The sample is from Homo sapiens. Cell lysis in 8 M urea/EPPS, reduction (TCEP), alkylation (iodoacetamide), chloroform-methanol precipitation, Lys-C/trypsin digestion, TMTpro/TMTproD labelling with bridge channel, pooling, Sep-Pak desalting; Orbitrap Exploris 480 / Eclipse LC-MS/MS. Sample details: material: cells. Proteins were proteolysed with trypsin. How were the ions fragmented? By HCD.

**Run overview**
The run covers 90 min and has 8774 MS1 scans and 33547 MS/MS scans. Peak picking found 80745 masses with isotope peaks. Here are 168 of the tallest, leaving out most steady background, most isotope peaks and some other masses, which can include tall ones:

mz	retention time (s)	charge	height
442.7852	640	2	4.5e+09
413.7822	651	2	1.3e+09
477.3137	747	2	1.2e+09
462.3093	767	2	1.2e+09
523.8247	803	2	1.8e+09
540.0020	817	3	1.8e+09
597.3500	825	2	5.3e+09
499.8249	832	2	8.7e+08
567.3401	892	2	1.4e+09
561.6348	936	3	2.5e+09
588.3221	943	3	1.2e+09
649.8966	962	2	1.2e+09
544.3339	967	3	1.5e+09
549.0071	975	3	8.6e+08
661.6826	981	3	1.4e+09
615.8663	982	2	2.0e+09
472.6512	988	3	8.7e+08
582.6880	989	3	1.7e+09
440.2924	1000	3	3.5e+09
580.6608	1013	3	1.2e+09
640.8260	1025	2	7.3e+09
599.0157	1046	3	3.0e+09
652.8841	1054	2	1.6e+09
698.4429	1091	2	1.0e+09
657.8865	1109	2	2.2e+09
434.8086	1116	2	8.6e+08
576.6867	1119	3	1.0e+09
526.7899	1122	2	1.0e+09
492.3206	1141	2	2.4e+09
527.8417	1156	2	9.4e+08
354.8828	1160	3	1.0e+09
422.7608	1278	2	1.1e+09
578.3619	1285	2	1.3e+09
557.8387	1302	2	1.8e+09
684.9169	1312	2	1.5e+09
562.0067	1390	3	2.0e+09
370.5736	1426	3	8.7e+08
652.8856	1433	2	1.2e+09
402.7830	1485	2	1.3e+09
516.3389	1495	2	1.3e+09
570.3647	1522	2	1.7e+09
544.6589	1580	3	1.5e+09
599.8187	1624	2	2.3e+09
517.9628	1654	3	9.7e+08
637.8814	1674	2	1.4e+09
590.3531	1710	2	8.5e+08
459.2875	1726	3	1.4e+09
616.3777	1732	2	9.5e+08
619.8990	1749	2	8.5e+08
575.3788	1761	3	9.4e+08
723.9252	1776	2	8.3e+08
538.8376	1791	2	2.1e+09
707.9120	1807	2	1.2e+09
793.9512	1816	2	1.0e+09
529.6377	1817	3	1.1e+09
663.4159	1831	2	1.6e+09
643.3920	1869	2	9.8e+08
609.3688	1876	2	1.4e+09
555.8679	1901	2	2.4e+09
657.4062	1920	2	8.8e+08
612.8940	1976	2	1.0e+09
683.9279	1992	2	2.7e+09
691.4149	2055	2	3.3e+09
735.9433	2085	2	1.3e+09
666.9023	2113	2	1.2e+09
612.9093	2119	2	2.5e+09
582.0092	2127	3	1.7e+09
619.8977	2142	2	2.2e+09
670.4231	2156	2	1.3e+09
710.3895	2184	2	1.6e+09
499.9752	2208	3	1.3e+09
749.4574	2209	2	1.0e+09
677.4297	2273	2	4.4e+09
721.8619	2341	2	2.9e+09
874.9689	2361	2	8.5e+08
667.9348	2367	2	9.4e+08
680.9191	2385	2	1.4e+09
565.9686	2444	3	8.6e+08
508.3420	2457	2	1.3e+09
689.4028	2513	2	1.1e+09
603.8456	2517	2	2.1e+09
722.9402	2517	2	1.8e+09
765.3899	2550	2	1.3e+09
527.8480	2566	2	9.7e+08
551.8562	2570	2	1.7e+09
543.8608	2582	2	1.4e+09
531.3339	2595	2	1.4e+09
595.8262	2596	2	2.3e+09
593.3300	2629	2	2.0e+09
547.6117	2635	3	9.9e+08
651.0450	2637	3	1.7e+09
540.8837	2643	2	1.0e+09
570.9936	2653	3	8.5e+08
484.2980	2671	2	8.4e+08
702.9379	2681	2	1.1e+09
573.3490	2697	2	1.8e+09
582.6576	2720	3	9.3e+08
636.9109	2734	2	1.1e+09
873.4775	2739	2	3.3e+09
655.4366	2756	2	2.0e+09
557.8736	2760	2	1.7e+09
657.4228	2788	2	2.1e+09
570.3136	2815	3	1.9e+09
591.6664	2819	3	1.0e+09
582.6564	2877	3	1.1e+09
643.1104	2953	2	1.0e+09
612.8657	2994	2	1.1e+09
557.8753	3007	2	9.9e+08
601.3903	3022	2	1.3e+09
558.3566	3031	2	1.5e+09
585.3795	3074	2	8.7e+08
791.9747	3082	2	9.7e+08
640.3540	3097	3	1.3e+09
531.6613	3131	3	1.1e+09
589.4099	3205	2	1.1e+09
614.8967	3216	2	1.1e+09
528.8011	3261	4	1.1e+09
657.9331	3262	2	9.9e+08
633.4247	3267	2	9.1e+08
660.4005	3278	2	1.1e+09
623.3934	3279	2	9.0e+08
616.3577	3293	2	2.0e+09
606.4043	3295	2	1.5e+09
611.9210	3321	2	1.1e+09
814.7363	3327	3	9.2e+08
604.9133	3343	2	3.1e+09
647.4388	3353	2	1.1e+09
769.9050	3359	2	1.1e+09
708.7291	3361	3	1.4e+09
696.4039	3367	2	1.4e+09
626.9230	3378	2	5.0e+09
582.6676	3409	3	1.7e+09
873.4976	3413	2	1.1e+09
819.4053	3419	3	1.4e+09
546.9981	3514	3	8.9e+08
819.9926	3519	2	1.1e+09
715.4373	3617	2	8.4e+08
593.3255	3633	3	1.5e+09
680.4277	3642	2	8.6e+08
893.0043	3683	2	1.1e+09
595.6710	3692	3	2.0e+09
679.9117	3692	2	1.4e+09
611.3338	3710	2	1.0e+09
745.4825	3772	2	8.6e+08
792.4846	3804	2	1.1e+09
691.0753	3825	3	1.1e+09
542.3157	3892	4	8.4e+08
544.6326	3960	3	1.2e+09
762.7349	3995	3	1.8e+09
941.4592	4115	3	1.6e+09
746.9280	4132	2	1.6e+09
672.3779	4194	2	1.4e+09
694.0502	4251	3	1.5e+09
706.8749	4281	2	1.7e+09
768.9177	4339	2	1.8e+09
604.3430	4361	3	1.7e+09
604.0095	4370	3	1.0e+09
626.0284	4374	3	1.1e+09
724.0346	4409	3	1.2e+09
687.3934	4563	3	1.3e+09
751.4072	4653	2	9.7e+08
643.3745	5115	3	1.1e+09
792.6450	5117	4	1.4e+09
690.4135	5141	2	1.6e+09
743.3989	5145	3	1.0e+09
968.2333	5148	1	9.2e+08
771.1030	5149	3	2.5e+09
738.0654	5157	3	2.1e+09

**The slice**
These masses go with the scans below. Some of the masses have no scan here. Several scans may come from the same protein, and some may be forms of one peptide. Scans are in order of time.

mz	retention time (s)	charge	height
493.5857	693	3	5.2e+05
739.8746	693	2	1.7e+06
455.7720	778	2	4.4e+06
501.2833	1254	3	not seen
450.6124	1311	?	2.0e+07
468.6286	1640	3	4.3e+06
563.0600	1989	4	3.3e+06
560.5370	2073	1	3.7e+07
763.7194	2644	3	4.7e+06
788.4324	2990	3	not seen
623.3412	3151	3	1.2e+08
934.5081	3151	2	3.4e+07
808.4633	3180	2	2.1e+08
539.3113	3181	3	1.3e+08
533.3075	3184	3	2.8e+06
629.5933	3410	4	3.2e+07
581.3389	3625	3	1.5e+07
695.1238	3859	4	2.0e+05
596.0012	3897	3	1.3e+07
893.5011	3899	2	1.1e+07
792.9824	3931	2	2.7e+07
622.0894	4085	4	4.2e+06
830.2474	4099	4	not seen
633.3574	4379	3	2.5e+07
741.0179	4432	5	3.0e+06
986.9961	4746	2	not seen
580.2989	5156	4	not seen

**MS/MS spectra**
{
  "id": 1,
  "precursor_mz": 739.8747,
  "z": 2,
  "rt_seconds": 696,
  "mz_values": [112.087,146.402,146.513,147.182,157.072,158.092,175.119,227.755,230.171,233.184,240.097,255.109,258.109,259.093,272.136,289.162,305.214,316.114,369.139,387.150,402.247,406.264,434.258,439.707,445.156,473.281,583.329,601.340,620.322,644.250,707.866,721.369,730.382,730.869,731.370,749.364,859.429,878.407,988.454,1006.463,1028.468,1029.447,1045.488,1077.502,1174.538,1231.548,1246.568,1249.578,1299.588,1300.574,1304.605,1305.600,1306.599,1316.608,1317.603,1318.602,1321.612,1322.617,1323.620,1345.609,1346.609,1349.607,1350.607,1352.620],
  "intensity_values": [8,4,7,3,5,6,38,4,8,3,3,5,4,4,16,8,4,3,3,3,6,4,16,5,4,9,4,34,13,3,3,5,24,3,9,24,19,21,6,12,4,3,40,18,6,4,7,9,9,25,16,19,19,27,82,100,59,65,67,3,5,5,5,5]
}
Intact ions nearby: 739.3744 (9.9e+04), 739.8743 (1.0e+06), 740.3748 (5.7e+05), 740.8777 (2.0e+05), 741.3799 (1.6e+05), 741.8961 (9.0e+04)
Fragment matches:
175.119	y1
289.162	y2
402.247	y3
473.281	y4
601.340	y5
730.382	y6
859.429	y7
1045.488	y9
434.258	b1
620.322	b3
749.364	b4
878.407	b5
1006.463	b6
1077.502	b7
158.092	y1-NH3
272.136	y2-NH3
1028.468	y9-NH3
406.264	a1
721.369	a4
730.869	precursor-H2O(2+)
731.370	precursor-NH3(2+)
316.114	int GEE
369.139	int EEQ-H2O
387.150	int EEQ
445.156	int GEEE
112.087	immonium R-NH3
305.214	whole tag
Best match: [TMTpro]-EGEEEQAINR [99%]
Protein: HEAT repeat-containing protein 1 (HEATR1, Q9H583)

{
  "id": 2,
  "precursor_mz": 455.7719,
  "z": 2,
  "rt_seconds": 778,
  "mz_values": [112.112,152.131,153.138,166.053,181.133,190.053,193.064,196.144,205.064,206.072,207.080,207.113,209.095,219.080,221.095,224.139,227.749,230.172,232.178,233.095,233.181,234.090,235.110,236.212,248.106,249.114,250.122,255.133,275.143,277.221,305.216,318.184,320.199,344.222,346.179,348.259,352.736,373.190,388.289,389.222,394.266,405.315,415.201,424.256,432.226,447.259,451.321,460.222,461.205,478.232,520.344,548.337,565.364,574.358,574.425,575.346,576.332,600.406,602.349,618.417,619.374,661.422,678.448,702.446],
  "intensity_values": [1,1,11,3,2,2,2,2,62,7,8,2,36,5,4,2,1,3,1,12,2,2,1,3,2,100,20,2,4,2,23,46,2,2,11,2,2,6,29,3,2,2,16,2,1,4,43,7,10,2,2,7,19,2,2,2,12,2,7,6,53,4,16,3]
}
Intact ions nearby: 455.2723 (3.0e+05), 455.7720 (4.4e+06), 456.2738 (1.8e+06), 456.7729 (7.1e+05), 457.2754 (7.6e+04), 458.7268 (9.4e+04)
Fragment matches: no assignments
Best match: unassigned

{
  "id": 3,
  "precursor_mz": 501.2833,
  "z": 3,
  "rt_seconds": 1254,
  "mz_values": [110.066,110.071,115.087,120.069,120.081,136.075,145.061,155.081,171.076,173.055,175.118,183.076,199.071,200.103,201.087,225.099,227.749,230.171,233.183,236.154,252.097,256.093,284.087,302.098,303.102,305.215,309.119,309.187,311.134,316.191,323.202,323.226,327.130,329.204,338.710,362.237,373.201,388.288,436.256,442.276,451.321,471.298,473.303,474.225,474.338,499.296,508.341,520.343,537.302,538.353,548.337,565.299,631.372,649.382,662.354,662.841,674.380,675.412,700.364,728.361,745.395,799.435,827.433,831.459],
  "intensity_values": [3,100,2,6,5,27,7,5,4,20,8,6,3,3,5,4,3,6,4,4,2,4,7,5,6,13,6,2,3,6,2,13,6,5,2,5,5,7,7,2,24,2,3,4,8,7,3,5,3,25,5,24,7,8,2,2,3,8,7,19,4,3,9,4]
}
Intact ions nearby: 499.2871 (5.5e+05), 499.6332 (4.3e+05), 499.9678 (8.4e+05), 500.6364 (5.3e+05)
Fragment matches:
451.321	y1
538.353	y2
675.412	y3
436.256	b1
565.299	b2
728.361	b3
827.433	b4
520.343	y2-H2O
329.204	y3-H2O(2+)
537.302	a2
700.364	a3
799.435	a4
225.099	int HS
110.071	immonium H
136.075	immonium Y
305.215	whole tag
Best match: [TMTpro]-MEYVHSK[TMTpro] [98%]
Protein: Casein kinase I isoform gamma-3 (CSNK1G3, Q9Y6M4) (or a close relative)

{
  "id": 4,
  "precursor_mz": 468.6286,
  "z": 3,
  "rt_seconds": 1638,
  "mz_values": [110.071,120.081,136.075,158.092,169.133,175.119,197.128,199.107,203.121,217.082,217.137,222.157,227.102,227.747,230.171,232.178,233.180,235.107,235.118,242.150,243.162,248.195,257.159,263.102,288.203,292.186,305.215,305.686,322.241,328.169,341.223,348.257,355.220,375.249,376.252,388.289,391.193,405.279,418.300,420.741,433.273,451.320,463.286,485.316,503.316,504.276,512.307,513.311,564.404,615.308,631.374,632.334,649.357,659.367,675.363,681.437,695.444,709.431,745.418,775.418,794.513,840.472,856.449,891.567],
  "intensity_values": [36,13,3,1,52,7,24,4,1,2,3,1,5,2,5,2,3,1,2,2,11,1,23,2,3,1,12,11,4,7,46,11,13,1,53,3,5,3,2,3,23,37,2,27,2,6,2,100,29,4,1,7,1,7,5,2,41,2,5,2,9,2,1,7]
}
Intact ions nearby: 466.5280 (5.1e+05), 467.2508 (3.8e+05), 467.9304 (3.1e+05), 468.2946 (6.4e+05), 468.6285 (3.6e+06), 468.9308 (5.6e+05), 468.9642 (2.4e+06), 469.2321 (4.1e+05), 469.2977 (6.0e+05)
Fragment matches:
451.320	y1
564.404	y2
695.444	y3
794.513	y4
891.567	y5
376.252	b1
513.311	b2
257.159	b2(2+)
305.686	b3(2+)
709.431	b4
355.220	b4(2+)
840.472	b5
420.741	b5(2+)
348.257	a1
485.316	a2
681.437	a4
169.133	int PV-CO
197.128	int PV
235.118	int HP
328.169	int PVM
110.071	immonium H
305.215	whole tag
Best match: [TMTpro]-AHPVMLK[TMTpro] [99%]
Protein: General transcription factor IIH subunit 4 (GTF2H4, Q92759)

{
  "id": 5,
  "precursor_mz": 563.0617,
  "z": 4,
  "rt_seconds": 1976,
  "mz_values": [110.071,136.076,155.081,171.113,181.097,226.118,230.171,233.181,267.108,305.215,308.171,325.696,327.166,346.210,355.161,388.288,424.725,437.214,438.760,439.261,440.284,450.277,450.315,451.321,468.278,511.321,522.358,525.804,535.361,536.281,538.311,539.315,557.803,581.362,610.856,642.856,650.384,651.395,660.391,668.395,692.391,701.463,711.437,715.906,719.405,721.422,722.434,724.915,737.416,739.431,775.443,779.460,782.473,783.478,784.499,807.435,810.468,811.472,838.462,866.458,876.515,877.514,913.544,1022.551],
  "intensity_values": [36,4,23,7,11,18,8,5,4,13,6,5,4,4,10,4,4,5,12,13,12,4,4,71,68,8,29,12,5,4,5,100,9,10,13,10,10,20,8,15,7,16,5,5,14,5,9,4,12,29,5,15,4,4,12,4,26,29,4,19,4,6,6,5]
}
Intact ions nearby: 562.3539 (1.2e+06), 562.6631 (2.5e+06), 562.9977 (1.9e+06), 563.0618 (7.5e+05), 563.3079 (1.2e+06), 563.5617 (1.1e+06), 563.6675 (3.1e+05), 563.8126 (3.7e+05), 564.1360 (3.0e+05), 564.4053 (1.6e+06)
Fragment matches:
451.321	y1
701.463	y3
557.803	y6(2+)
642.856	y8(2+)
692.391	y9(2+)
807.435	y11(2+)
468.278	b1
539.315	b2
737.416	b4
866.458	b5
1022.551	b7
784.499	y4-CH4SO
913.544	y5-CH4SO
525.804	y6-CH4SO(2+)
610.856	y8-CH4SO(2+)
660.391	y9-CH4SO(2+)
719.405	b4-H2O
440.284	a1
511.321	a2
838.462	a5
171.113	int GL
267.108	int HE
308.171	int GLH
437.214	int GLHE
110.071	immonium H
136.076	immonium Y
305.215	whole tag
Best match: [TMTpro]-YAPTEVGLHEM[Oxidation]HIK[TMTpro] [99%]
Protein: Filamin-B (FLNB, O75369)

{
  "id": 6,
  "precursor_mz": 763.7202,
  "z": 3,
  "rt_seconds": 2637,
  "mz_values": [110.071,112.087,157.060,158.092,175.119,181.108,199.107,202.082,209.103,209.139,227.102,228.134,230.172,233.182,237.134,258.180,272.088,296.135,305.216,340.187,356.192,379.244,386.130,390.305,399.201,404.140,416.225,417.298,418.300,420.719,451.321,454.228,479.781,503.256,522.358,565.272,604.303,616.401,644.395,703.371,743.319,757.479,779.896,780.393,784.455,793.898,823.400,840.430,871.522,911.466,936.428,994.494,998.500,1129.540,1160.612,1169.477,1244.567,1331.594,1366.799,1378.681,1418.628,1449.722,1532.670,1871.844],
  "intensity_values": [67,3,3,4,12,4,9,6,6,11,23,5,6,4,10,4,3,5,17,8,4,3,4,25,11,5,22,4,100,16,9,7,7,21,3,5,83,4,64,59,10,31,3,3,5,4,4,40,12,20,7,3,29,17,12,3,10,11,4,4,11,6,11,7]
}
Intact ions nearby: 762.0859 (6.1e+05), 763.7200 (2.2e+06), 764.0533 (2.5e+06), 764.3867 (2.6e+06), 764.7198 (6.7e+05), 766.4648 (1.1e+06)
Fragment matches:
175.119	y1
416.225	y4
503.256	y5
604.303	y6
703.371	y7
840.430	y8
420.719	y8(2+)
911.466	y9
998.500	y10
1129.540	y11
565.272	y11(2+)
1244.567	y12
1331.594	y13
1418.628	y14
1532.670	y15
1871.844	y18
936.428	y18(2+)
418.300	b1
644.395	b3
757.479	b4
871.522	b5
1160.612	b8
1378.681	b10
1449.722	b11
793.898	b12(2+)
158.092	y1-NH3
399.201	y4-NH3
823.400	y8-NH3
390.305	a1
616.401	a3
181.108	int AH-CO
199.107	int PE-CO
202.082	int NS
209.103	int AH
209.139	int HV-CO
227.102	int PE
228.134	int IN
237.134	int HV
296.135	int SAH
340.187	int PEI
404.140	int NSSD
454.228	int PEIN
110.071	immonium H
112.087	immonium R-NH3
305.216	whole tag
Best match: [TMTpro]-IPEINSSDMSAHVTSPSGR [99%]
Protein: Filamin-B (FLNB, O75369)

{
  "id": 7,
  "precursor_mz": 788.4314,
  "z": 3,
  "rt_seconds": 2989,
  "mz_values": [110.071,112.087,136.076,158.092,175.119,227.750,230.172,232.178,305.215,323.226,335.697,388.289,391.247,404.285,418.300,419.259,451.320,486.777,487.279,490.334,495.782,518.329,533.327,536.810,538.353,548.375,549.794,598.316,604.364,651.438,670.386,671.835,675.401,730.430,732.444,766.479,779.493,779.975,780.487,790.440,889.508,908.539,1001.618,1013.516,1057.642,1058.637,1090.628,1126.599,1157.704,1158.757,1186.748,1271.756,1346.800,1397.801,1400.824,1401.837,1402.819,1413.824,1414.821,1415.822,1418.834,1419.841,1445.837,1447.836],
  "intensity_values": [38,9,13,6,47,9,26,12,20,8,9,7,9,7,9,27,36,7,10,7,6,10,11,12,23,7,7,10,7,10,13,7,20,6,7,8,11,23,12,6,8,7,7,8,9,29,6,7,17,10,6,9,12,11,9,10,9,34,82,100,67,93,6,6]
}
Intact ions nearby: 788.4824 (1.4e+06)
Fragment matches:
451.320	y1
538.353	y2
651.438	y3
779.493	y4
908.539	y5
404.285	b1
533.327	b2
670.386	b3
335.697	b3(2+)
549.794	b7(2+)
598.316	b8(2+)
671.835	b9(2+)
110.071	immonium H
305.215	whole tag
Best match: [TMTpro]-VEHLEEGPM[Oxidation]IEQLSK[TMTpro] [99%]
Protein: Large ribosomal subunit protein mL42 (MRPL42, Q9Y6G3)

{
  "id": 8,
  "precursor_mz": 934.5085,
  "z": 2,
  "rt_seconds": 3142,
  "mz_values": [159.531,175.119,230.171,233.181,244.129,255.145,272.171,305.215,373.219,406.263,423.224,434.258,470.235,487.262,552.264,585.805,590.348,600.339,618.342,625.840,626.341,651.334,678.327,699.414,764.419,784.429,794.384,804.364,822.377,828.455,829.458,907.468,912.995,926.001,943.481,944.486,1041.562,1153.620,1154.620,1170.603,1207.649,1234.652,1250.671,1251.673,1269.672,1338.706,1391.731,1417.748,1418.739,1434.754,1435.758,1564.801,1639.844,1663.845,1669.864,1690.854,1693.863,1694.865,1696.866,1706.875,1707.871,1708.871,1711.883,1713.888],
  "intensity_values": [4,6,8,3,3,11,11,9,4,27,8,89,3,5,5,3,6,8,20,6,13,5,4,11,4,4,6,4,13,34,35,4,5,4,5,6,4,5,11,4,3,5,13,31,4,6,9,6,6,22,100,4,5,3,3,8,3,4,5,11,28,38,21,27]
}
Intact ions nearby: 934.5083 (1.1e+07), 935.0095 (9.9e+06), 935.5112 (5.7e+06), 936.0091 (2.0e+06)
Fragment matches:
175.119	y1
272.171	y2
373.219	y3
487.262	y4
699.414	y6
828.455	y7
943.481	y8
1153.620	y10
1250.671	y11
625.840	y11(2+)
1434.754	y13
434.258	b1
618.342	b3
255.145	y2-NH3
470.235	y4-NH3
406.263	a1
590.348	a3
926.001	precursor-NH3(2+)
423.224	int PPID
552.264	int PPIDE
651.334	int PPIDEV
305.215	whole tag
829.458	y7 iso1
944.486	y8 iso1
Best match: [TMTpro]-EPSPPIDEVINTPR [99%]
Protein: Importin subunit alpha-7 (KPNA6, O60684)

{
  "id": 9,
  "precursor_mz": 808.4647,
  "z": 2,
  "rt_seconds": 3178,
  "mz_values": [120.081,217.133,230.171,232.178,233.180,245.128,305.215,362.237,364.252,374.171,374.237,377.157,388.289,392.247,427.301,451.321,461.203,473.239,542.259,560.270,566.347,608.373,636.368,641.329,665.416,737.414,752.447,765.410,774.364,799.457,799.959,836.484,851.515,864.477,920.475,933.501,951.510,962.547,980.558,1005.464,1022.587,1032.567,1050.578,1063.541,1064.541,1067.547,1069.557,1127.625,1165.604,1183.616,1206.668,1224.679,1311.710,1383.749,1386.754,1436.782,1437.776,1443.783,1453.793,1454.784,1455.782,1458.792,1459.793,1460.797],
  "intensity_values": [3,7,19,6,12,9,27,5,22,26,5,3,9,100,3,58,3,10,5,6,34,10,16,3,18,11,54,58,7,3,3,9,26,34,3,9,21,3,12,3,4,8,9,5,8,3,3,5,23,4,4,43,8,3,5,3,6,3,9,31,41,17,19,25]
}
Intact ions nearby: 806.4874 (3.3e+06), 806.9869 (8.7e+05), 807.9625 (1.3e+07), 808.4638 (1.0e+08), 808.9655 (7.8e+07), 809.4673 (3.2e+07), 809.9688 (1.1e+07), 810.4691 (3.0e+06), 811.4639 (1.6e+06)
Fragment matches:
451.321	y1
566.347	y2
665.416	y3
752.447	y4
851.515	y5
980.558	y6
1127.625	y7
1224.679	y8
392.247	b1
636.368	b3
765.410	b4
864.477	b5
951.510	b6
1050.578	b7
1165.604	b8
962.547	y6-H2O
1206.668	y8-H2O
933.501	b6-H2O
1032.567	b7-H2O
364.252	a1
608.373	a3
737.414	a4
836.484	a5
1022.587	a7
799.457	precursor-H2O(2+)
217.133	int PF-CO
245.128	int PF
374.171	int PFE
473.239	int PFEV
560.270	int PFEVS
120.081	immonium F
305.215	whole tag
799.959	precursor-H2O(2+) iso1
Best match: [TMTpro]-SPFEVSVDK[TMTpro] [99%]
Protein: Filamin-B (FLNB, O75369)

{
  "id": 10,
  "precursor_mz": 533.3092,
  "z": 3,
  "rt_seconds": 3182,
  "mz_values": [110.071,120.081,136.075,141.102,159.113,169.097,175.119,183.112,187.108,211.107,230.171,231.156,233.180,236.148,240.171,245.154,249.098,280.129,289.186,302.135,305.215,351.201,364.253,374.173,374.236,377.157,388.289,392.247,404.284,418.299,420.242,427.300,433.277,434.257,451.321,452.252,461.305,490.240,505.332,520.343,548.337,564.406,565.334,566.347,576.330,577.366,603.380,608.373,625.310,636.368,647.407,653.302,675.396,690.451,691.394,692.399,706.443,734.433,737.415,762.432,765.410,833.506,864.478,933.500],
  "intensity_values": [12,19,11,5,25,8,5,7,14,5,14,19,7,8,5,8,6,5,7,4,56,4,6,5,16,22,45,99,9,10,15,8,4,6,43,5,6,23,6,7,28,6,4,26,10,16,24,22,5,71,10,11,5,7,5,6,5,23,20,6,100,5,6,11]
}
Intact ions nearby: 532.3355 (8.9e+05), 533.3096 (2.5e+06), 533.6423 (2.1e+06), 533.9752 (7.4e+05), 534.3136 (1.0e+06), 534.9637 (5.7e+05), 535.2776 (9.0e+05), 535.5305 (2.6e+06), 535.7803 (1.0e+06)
Fragment matches:
451.321	y1
566.347	y2
734.433	y4
833.506	y5
392.247	b1
636.368	b3
765.410	b4
864.478	b5
933.500	b6
548.337	y2-H2O
647.407	y3-H2O
364.253	a1
461.305	a2
608.373	a3
737.415	a4
141.102	int VS[Dehydrated]-CO
169.097	int VS[Dehydrated]
374.173	int PFE
120.081	immonium F
305.215	whole tag
Best match: [TMTpro]-SPFEVS[Dehydrated]VDK[TMTpro] [45%]; [TMTpro]-SPFEVSVD[Dehydrated]K[TMTpro] [40%]
The doubt is over which residue is modified.
Protein: Filamin-B (FLNB, O75369)

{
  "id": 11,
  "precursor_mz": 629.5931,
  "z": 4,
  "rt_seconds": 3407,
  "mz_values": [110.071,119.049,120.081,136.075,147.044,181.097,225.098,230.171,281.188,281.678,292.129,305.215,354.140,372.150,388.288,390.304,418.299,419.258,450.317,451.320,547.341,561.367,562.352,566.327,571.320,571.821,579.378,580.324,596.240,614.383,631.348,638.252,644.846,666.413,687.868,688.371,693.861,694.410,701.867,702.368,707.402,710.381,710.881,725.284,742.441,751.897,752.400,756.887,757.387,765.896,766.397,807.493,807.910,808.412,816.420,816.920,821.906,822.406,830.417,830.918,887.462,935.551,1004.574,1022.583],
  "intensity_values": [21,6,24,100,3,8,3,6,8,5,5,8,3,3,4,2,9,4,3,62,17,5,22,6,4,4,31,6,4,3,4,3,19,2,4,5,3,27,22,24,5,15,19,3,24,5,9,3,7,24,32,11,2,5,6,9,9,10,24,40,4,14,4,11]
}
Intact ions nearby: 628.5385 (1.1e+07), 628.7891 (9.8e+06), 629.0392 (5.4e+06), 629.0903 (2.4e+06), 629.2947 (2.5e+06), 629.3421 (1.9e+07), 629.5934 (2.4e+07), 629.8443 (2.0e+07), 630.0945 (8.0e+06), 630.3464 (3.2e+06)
Fragment matches:
451.320	y1
579.378	y2
742.441	y3
418.299	b1
547.341	b2
694.410	b3
807.493	b4
935.551	b5
1022.583	b6
580.324	b7(2+)
644.846	b8(2+)
701.867	b9(2+)
765.896	b10(2+)
830.417	b11(2+)
561.367	y2-H2O
562.352	y2-NH3
281.678	y2-NH3(2+)
1004.574	b6-H2O
571.320	b7-H2O(2+)
756.887	b10-H2O(2+)
757.387	b10-NH3(2+)
821.906	b11-NH3(2+)
390.304	a1
666.413	a3
225.098	int SH
292.129	int YQ
354.140	int SHE
372.150	int ENQ
110.071	immonium H
120.081	immonium F
136.075	immonium Y
305.215	whole tag
571.821	b7-H2O(2+) iso1
702.368	b9(2+) iso1
766.397	b10(2+) iso1
822.406	b11-NH3(2+) iso1
830.918	b11(2+) iso1
Best match: [TMTpro]-IEFLQSHENQEIYQK[TMTpro] with an M+1 precursor [99%]
Protein: Importin subunit alpha-7 (KPNA6, O60684) (or a close relative)

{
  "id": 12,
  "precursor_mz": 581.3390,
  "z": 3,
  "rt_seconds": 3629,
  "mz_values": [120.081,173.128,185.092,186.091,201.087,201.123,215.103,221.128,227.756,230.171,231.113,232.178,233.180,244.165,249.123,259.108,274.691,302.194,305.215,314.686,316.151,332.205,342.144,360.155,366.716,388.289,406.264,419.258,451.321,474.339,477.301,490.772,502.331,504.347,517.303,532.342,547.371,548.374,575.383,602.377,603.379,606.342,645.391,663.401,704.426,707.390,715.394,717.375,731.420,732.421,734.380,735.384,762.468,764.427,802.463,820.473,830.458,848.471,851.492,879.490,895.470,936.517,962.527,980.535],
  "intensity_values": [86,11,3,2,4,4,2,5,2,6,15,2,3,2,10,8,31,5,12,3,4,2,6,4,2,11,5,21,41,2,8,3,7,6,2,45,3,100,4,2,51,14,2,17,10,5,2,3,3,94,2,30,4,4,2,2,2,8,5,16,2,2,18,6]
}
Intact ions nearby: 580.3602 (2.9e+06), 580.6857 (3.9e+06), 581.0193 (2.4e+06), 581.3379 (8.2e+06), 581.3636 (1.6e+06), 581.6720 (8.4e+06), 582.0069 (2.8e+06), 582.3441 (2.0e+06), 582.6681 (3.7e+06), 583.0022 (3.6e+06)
Fragment matches:
451.321	y1
548.374	y2
274.691	y2(2+)
663.401	y3
332.205	y3(2+)
762.468	y4
419.258	b1
532.342	b2
603.379	b3
732.421	b4
879.490	b5
980.535	b6
645.391	y3-H2O
715.394	b4-NH3
962.527	b6-H2O
504.347	a2
575.383	a3
704.426	a4
851.492	a5
173.128	int TV-CO
201.087	int AE
201.123	int TV
215.103	int VD
221.128	int FT-CO
231.113	int FT-H2O
249.123	int FT
316.151	int TVD
120.081	immonium F
305.215	whole tag
Best match: [TMTpro]-NLAEFTVDPK[TMTpro] [99%]
Protein: Filamin-B (FLNB, O75369)

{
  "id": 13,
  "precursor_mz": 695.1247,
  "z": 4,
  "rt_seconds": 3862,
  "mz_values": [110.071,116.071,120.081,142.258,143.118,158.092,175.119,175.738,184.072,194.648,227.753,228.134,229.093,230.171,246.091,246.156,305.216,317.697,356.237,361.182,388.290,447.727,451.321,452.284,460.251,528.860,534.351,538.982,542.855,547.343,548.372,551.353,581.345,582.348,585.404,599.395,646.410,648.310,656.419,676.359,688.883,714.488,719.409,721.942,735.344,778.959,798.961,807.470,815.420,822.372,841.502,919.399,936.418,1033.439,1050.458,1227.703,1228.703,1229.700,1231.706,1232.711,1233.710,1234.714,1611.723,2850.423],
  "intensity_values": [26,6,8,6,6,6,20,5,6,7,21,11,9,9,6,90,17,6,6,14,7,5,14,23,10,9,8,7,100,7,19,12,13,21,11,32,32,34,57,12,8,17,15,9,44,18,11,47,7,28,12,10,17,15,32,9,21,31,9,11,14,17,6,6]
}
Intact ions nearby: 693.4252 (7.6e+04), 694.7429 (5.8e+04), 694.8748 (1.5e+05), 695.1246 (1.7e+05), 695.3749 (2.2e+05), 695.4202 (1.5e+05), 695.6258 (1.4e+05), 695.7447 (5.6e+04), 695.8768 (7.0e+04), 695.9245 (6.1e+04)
Fragment matches:
175.119	y1
246.156	y2
361.182	y3
460.251	y4
648.310	y6
735.344	y7
822.372	y8
936.418	y9
1050.458	y10
452.284	b1
551.353	b2
542.855	b4(2+)
599.395	b5(2+)
656.419	b6(2+)
721.942	b7(2+)
778.959	b8(2+)
807.470	b9(2+)
158.092	y1-NH3
919.399	y9-NH3
1033.439	y10-NH3
798.961	b9-NH3(2+)
228.134	int IN
229.093	int NN
246.091	int NM
120.081	immonium F
305.216	whole tag
Best match: [TMTpro]-FVTK[TMTpro]INMNGINNSSGMVDAR with an M+1 precursor [99%]
Protein: Ubiquitin-conjugating enzyme E2 variant 2 (UBE2V2, Q15819)

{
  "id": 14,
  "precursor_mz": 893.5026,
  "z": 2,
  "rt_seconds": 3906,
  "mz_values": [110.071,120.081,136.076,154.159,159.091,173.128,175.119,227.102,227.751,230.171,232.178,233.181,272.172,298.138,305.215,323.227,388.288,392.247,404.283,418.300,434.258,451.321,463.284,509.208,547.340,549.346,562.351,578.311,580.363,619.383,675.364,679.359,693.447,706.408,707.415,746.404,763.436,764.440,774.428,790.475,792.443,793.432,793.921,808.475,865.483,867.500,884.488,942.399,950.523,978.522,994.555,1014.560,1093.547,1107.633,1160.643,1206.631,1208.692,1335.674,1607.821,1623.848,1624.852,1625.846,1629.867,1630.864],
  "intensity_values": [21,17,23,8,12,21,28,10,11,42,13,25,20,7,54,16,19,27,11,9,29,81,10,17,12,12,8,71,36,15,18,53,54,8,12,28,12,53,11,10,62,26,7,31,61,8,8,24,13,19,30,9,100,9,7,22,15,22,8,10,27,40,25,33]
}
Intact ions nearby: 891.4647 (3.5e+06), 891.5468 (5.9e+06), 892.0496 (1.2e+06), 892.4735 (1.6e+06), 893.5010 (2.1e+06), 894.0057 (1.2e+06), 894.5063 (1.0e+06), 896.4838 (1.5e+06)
Fragment matches:
451.321	y1
580.363	y2
693.447	y3
808.475	y4
994.555	y5
1107.633	y6
1208.692	y7
392.247	b1
463.284	b2
578.311	b3
679.359	b4
792.443	b5
978.522	b6
1093.547	b7
1206.631	b8
1335.674	b9
562.351	y2-H2O
774.428	b5-H2O
950.523	a6
884.488	precursor-H2O(2+)
159.091	immonium W
305.215	whole tag
Best match: [TMTpro]-SADTLWDIQ[Deamidated]K[TMTpro] [99%]
Protein: L-lactate dehydrogenase B chain (LDHB, P07195)

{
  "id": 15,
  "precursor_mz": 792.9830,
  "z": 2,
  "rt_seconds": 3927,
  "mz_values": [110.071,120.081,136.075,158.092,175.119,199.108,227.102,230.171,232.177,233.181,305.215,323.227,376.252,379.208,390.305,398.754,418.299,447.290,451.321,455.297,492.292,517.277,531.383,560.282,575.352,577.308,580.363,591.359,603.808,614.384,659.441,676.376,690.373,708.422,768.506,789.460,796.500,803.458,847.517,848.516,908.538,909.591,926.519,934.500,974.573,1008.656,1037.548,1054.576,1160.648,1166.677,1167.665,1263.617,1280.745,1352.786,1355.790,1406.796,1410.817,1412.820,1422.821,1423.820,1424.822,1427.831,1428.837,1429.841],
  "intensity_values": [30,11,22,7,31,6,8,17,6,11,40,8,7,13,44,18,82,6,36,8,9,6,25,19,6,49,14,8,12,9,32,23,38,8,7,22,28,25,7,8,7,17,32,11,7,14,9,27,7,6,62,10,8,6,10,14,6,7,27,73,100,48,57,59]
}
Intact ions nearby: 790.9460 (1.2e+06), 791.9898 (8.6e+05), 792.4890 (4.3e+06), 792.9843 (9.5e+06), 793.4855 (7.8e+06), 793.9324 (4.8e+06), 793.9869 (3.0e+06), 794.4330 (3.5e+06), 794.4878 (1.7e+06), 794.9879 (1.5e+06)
Fragment matches:
175.119	y1
577.308	y5
676.376	y6
789.460	y7
926.519	y8
1054.576	y9
1167.665	y10
418.299	b1
531.383	b2
659.441	b3
796.500	b4
909.591	b5
455.297	b5(2+)
1008.656	b6
158.092	y1-NH3
560.282	y5-NH3
1037.548	y9-NH3
580.363	b8-NH3(2+)
390.305	a1
768.506	a4
379.208	int IQH
492.292	int IQHL
110.071	immonium H
120.081	immonium F
305.215	whole tag
Best match: [TMTpro]-IIQHLVPASFR [99%]
Protein: Mini-chromosome maintenance complex-binding protein (MCMBP, Q9BTE3)

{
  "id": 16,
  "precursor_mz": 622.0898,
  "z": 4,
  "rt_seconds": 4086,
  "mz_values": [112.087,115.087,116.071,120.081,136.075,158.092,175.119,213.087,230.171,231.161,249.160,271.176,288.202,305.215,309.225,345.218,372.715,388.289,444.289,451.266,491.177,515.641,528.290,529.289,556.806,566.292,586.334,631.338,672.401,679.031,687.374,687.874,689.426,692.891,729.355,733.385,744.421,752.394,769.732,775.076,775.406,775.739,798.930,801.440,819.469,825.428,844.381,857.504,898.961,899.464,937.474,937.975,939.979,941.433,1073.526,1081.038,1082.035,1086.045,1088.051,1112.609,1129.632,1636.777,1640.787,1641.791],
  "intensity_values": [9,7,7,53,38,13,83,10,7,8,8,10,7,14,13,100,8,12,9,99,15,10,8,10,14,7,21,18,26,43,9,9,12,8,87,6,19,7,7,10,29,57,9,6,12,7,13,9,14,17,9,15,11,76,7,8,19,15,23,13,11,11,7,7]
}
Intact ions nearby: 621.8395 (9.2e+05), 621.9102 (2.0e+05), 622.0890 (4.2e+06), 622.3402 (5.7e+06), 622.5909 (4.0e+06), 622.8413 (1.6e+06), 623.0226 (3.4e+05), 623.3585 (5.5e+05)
Fragment matches:
175.119	y1
288.202	y2
451.266	y3
566.292	y4
729.355	y5
844.381	y6
941.433	y7
687.374	y8(2+)
825.428	y10(2+)
898.961	y11(2+)
231.161	b1(2+)
689.426	b3
345.218	b3(2+)
1112.609	b6
556.806	b6(2+)
515.641	b7(3+)
586.334	b9(3+)
679.031	b11(3+)
733.385	b12(3+)
158.092	y1-NH3
271.176	y2-NH3
672.401	b3-NH3
819.469	b4-NH3
213.087	int PD
491.177	int PDYD
112.087	immonium R-NH3
120.081	immonium F
136.075	immonium Y
305.215	whole tag
687.874	y8(2+) iso1
899.464	y11(2+) iso1
Best match: [TMTpro]-RLDFFEK[TMTpro]PDYDYLR [99%]
Protein: Casein kinase I isoform gamma-3 (CSNK1G3, Q9Y6M4) (or a close relative)

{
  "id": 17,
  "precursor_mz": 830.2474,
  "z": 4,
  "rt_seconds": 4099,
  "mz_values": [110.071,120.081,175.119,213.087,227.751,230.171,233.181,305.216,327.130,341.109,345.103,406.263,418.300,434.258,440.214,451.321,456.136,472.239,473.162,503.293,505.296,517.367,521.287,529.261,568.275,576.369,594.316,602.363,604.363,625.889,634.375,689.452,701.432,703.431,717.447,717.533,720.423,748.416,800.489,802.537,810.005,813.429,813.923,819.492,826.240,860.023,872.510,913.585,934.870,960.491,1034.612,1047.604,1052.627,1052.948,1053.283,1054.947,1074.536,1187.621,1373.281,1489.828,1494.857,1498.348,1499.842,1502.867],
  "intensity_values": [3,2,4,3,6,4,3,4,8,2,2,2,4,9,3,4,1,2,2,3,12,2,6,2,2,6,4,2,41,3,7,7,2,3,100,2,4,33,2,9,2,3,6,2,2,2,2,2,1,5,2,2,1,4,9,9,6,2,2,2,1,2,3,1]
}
Fragment matches:
175.119	y1
503.293	y5
602.363	y6
701.432	y7
800.489	y8
913.585	y9
860.023	y14(2+)
1034.612	y17(2+)
872.510	y19(3+)
418.300	b1
517.367	b2
703.431	b4
625.889	b6(2+)
305.216	whole tag
Best match: [TMTpro]-IVADK[TMTpro]DYSVTANSK[TMTpro]IVVVTAGVR [90%]
Protein: L-lactate dehydrogenase B chain (LDHB, P07195)

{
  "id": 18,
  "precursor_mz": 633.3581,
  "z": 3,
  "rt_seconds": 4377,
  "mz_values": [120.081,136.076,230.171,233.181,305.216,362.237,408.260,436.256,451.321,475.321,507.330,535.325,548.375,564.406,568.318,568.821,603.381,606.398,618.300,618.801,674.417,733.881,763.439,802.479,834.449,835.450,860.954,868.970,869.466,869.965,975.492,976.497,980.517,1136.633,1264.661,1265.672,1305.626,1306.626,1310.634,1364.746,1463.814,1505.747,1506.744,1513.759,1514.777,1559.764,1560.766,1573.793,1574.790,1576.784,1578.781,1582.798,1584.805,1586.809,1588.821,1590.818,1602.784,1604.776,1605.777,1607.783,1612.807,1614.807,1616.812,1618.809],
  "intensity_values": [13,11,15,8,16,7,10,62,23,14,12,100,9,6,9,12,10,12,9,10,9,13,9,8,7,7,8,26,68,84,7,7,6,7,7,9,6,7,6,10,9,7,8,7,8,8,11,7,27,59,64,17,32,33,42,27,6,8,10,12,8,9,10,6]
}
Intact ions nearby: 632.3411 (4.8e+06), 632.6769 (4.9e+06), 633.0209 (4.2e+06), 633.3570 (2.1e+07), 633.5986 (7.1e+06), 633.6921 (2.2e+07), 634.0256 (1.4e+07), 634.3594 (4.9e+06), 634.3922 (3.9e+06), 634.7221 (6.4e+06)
Fragment matches:
451.321	y1
564.406	y2
568.318	y7(2+)
436.256	b1
535.325	b2
763.439	b4
408.260	a1
507.330	a2
606.398	a3
136.076	immonium Y
305.216	whole tag
568.821	y7(2+) iso1
Best match: [TMTpro]-MVVESAYEVIK[TMTpro] with a sodium ion in place of a proton (+21.982 Da); the site is not settled [90%]
Protein: L-lactate dehydrogenase B chain (LDHB, P07195)

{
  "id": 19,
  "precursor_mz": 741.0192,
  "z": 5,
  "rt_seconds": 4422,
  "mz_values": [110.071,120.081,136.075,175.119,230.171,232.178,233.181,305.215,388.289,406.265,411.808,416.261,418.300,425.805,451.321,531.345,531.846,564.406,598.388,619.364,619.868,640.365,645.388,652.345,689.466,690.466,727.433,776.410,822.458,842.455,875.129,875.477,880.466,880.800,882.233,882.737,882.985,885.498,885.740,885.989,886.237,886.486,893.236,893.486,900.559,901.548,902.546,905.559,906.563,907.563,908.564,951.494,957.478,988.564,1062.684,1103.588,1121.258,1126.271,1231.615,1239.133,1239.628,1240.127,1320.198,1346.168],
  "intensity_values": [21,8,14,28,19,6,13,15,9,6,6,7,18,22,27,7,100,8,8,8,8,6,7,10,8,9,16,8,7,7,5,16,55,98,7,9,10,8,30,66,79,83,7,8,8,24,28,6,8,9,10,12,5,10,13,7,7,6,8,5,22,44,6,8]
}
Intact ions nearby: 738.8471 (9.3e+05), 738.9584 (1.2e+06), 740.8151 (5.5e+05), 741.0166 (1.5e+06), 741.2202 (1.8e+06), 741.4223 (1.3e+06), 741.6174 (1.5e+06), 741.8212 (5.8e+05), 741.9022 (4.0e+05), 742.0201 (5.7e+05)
Fragment matches: no assignments
Best match: no peptide assigned

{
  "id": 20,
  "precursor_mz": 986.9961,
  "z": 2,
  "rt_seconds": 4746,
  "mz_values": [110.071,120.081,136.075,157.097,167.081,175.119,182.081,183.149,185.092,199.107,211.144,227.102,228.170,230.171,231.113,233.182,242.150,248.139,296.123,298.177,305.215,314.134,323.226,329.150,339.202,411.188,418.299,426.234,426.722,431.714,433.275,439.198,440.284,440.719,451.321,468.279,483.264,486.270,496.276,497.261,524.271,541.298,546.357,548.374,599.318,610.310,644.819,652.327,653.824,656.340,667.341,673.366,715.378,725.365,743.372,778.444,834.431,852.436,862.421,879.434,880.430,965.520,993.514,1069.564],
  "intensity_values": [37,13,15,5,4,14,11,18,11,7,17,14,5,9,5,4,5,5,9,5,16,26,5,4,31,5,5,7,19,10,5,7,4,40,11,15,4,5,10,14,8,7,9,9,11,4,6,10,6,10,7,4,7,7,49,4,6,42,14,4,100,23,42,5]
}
Fragment matches:
182.081	y1
329.150	y2
667.341	y5
468.279	b1
599.318	b2
656.340	b3
743.372	b4
880.430	b5
993.514	b6
610.310	b8(2+)
653.824	b9(2+)
439.198	y3-H2O
725.365	b4-H2O
862.421	b5-H2O
644.819	b9-H2O(2+)
440.284	a1
715.378	a4
852.436	a5
965.520	a6
157.097	int SP-CO
167.081	int SP-H2O
183.149	int IP-CO
185.092	int SP
199.107	int PE-CO
211.144	int IP
227.102	int PE
242.150	int LQ
296.123	int PES-H2O
298.177	int SPL
314.134	int PES
339.202	int PLQ
411.188	int PESP
426.234	int SPLQ
486.270	int PLQF
524.271	int PESPL
652.327	int PESPLQ
110.071	immonium H
120.081	immonium F
136.075	immonium Y
305.215	whole tag
Best match: [TMTpro]-YMGSHIPESPLQFY [99%]
Protein: Filamin-B (FLNB, O75369)

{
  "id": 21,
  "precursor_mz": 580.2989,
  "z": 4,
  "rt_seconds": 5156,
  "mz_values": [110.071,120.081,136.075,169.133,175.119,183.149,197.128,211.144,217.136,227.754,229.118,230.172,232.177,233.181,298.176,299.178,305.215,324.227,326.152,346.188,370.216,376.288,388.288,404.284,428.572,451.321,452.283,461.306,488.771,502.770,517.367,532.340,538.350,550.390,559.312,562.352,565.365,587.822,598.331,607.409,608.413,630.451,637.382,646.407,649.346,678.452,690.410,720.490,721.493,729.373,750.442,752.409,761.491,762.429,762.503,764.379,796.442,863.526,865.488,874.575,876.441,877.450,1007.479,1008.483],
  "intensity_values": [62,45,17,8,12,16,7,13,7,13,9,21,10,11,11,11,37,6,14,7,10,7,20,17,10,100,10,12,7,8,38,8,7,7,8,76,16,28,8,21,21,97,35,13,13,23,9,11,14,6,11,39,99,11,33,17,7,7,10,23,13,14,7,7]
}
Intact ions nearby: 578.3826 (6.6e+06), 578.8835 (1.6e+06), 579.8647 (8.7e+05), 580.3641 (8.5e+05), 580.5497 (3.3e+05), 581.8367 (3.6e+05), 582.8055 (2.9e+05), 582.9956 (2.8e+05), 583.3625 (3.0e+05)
Fragment matches:
175.119	y1
598.331	y4
729.373	y5
876.441	y6
1007.479	y7
346.188	b3(2+)
502.770	b6(2+)
559.312	b7(2+)
587.822	b8(2+)
110.071	immonium H
120.081	immonium F
136.075	immonium Y
305.215	whole tag
877.450	y6 iso1
1008.483	y7 iso1
Best match: [TMTpro]-RDDLEALGHMFMYFLR [85%]
Protein: Casein kinase I isoform gamma-3 (CSNK1G3, Q9Y6M4) (or a close relative)

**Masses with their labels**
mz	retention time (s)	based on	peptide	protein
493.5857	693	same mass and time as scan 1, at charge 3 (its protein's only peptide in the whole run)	[TMTpro]-EGEEEQAINR	HEATR1 (rests on one peptide)
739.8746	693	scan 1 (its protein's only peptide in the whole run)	[TMTpro]-EGEEEQAINR	HEATR1 (rests on one peptide)
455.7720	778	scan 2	no label	-
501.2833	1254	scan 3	[TMTpro]-MEYVHSK[TMTpro]	CSNK1G3 (or a close relative)
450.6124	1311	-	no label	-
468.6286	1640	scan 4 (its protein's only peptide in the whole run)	[TMTpro]-AHPVMLK[TMTpro]	GTF2H4 (rests on one peptide)
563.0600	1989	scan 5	[TMTpro]-YAPTEVGLHEM[Oxidation]HIK[TMTpro]	FLNB
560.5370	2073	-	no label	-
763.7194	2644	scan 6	[TMTpro]-IPEINSSDMSAHVTSPSGR	FLNB
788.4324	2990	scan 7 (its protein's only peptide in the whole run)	[TMTpro]-VEHLEEGPM[Oxidation]IEQLSK[TMTpro]	MRPL42 (rests on one peptide)
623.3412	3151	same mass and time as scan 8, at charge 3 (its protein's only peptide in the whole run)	[TMTpro]-EPSPPIDEVINTPR	KPNA6 (rests on one peptide)
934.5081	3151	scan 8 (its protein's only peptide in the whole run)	[TMTpro]-EPSPPIDEVINTPR	KPNA6 (rests on one peptide)
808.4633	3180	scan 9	[TMTpro]-SPFEVSVDK[TMTpro]	FLNB
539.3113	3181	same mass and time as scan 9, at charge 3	[TMTpro]-SPFEVSVDK[TMTpro]	FLNB
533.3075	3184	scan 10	[TMTpro]-SPFEVS[Dehydrated]VDK[TMTpro] (site uncertain)	FLNB
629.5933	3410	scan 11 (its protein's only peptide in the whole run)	[TMTpro]-IEFLQSHENQEIYQK[TMTpro] with an M+1 precursor	KPNA6 (or a close relative) (rests on one peptide)
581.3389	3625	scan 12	[TMTpro]-NLAEFTVDPK[TMTpro]	FLNB
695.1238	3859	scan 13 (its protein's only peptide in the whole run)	[TMTpro]-FVTK[TMTpro]INMNGINNSSGMVDAR with an M+1 precursor	UBE2V2 (rests on one peptide)
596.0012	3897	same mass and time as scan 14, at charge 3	[TMTpro]-SADTLWDIQ[Deamidated]K[TMTpro]	LDHB
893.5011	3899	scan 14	[TMTpro]-SADTLWDIQ[Deamidated]K[TMTpro]	LDHB
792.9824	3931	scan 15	[TMTpro]-IIQHLVPASFR	MCMBP
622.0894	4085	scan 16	[TMTpro]-RLDFFEK[TMTpro]PDYDYLR	CSNK1G3 (or a close relative)
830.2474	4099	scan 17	[TMTpro]-IVADK[TMTpro]DYSVTANSK[TMTpro]IVVVTAGVR	LDHB
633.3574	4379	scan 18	[TMTpro]-MVVESAYEVIK[TMTpro] with a sodium ion in place of a proton (+21.982 Da); the site is not settled	LDHB
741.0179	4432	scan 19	no label	-
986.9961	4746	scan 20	[TMTpro]-YMGSHIPESPLQFY	FLNB
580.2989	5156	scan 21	[TMTpro]-RDDLEALGHMFMYFLR	CSNK1G3 (or a close relative)

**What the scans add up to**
- Scans 3, 16 and 21: 3 peptides of Casein kinase I isoform gamma-3 (CSNK1G3, Q9Y6M4). These scans cover residues 150-156, 229-244 and 292-305 of its 447 residues. Each could also come from a close relative.
- Scans 5, 6, 9, 10, 12 and 20: 5 peptides of Filamin-B (FLNB, O75369). These scans cover residues 341-349, 664-673, 1788-1815 and 2121-2139 of its 2602 residues.
- Scans 8 and 11: 2 peptides of Importin subunit alpha-7 (KPNA6, O60684). These scans cover residues 111-124 and 479-493 of its 536 residues. 1 of the peptides could also come from a close relative.
- Scans 14, 17 and 18: 3 peptides of L-lactate dehydrogenase B chain (LDHB, P07195). These scans cover residues 78-100, 234-244 and 320-329 of its 334 residues.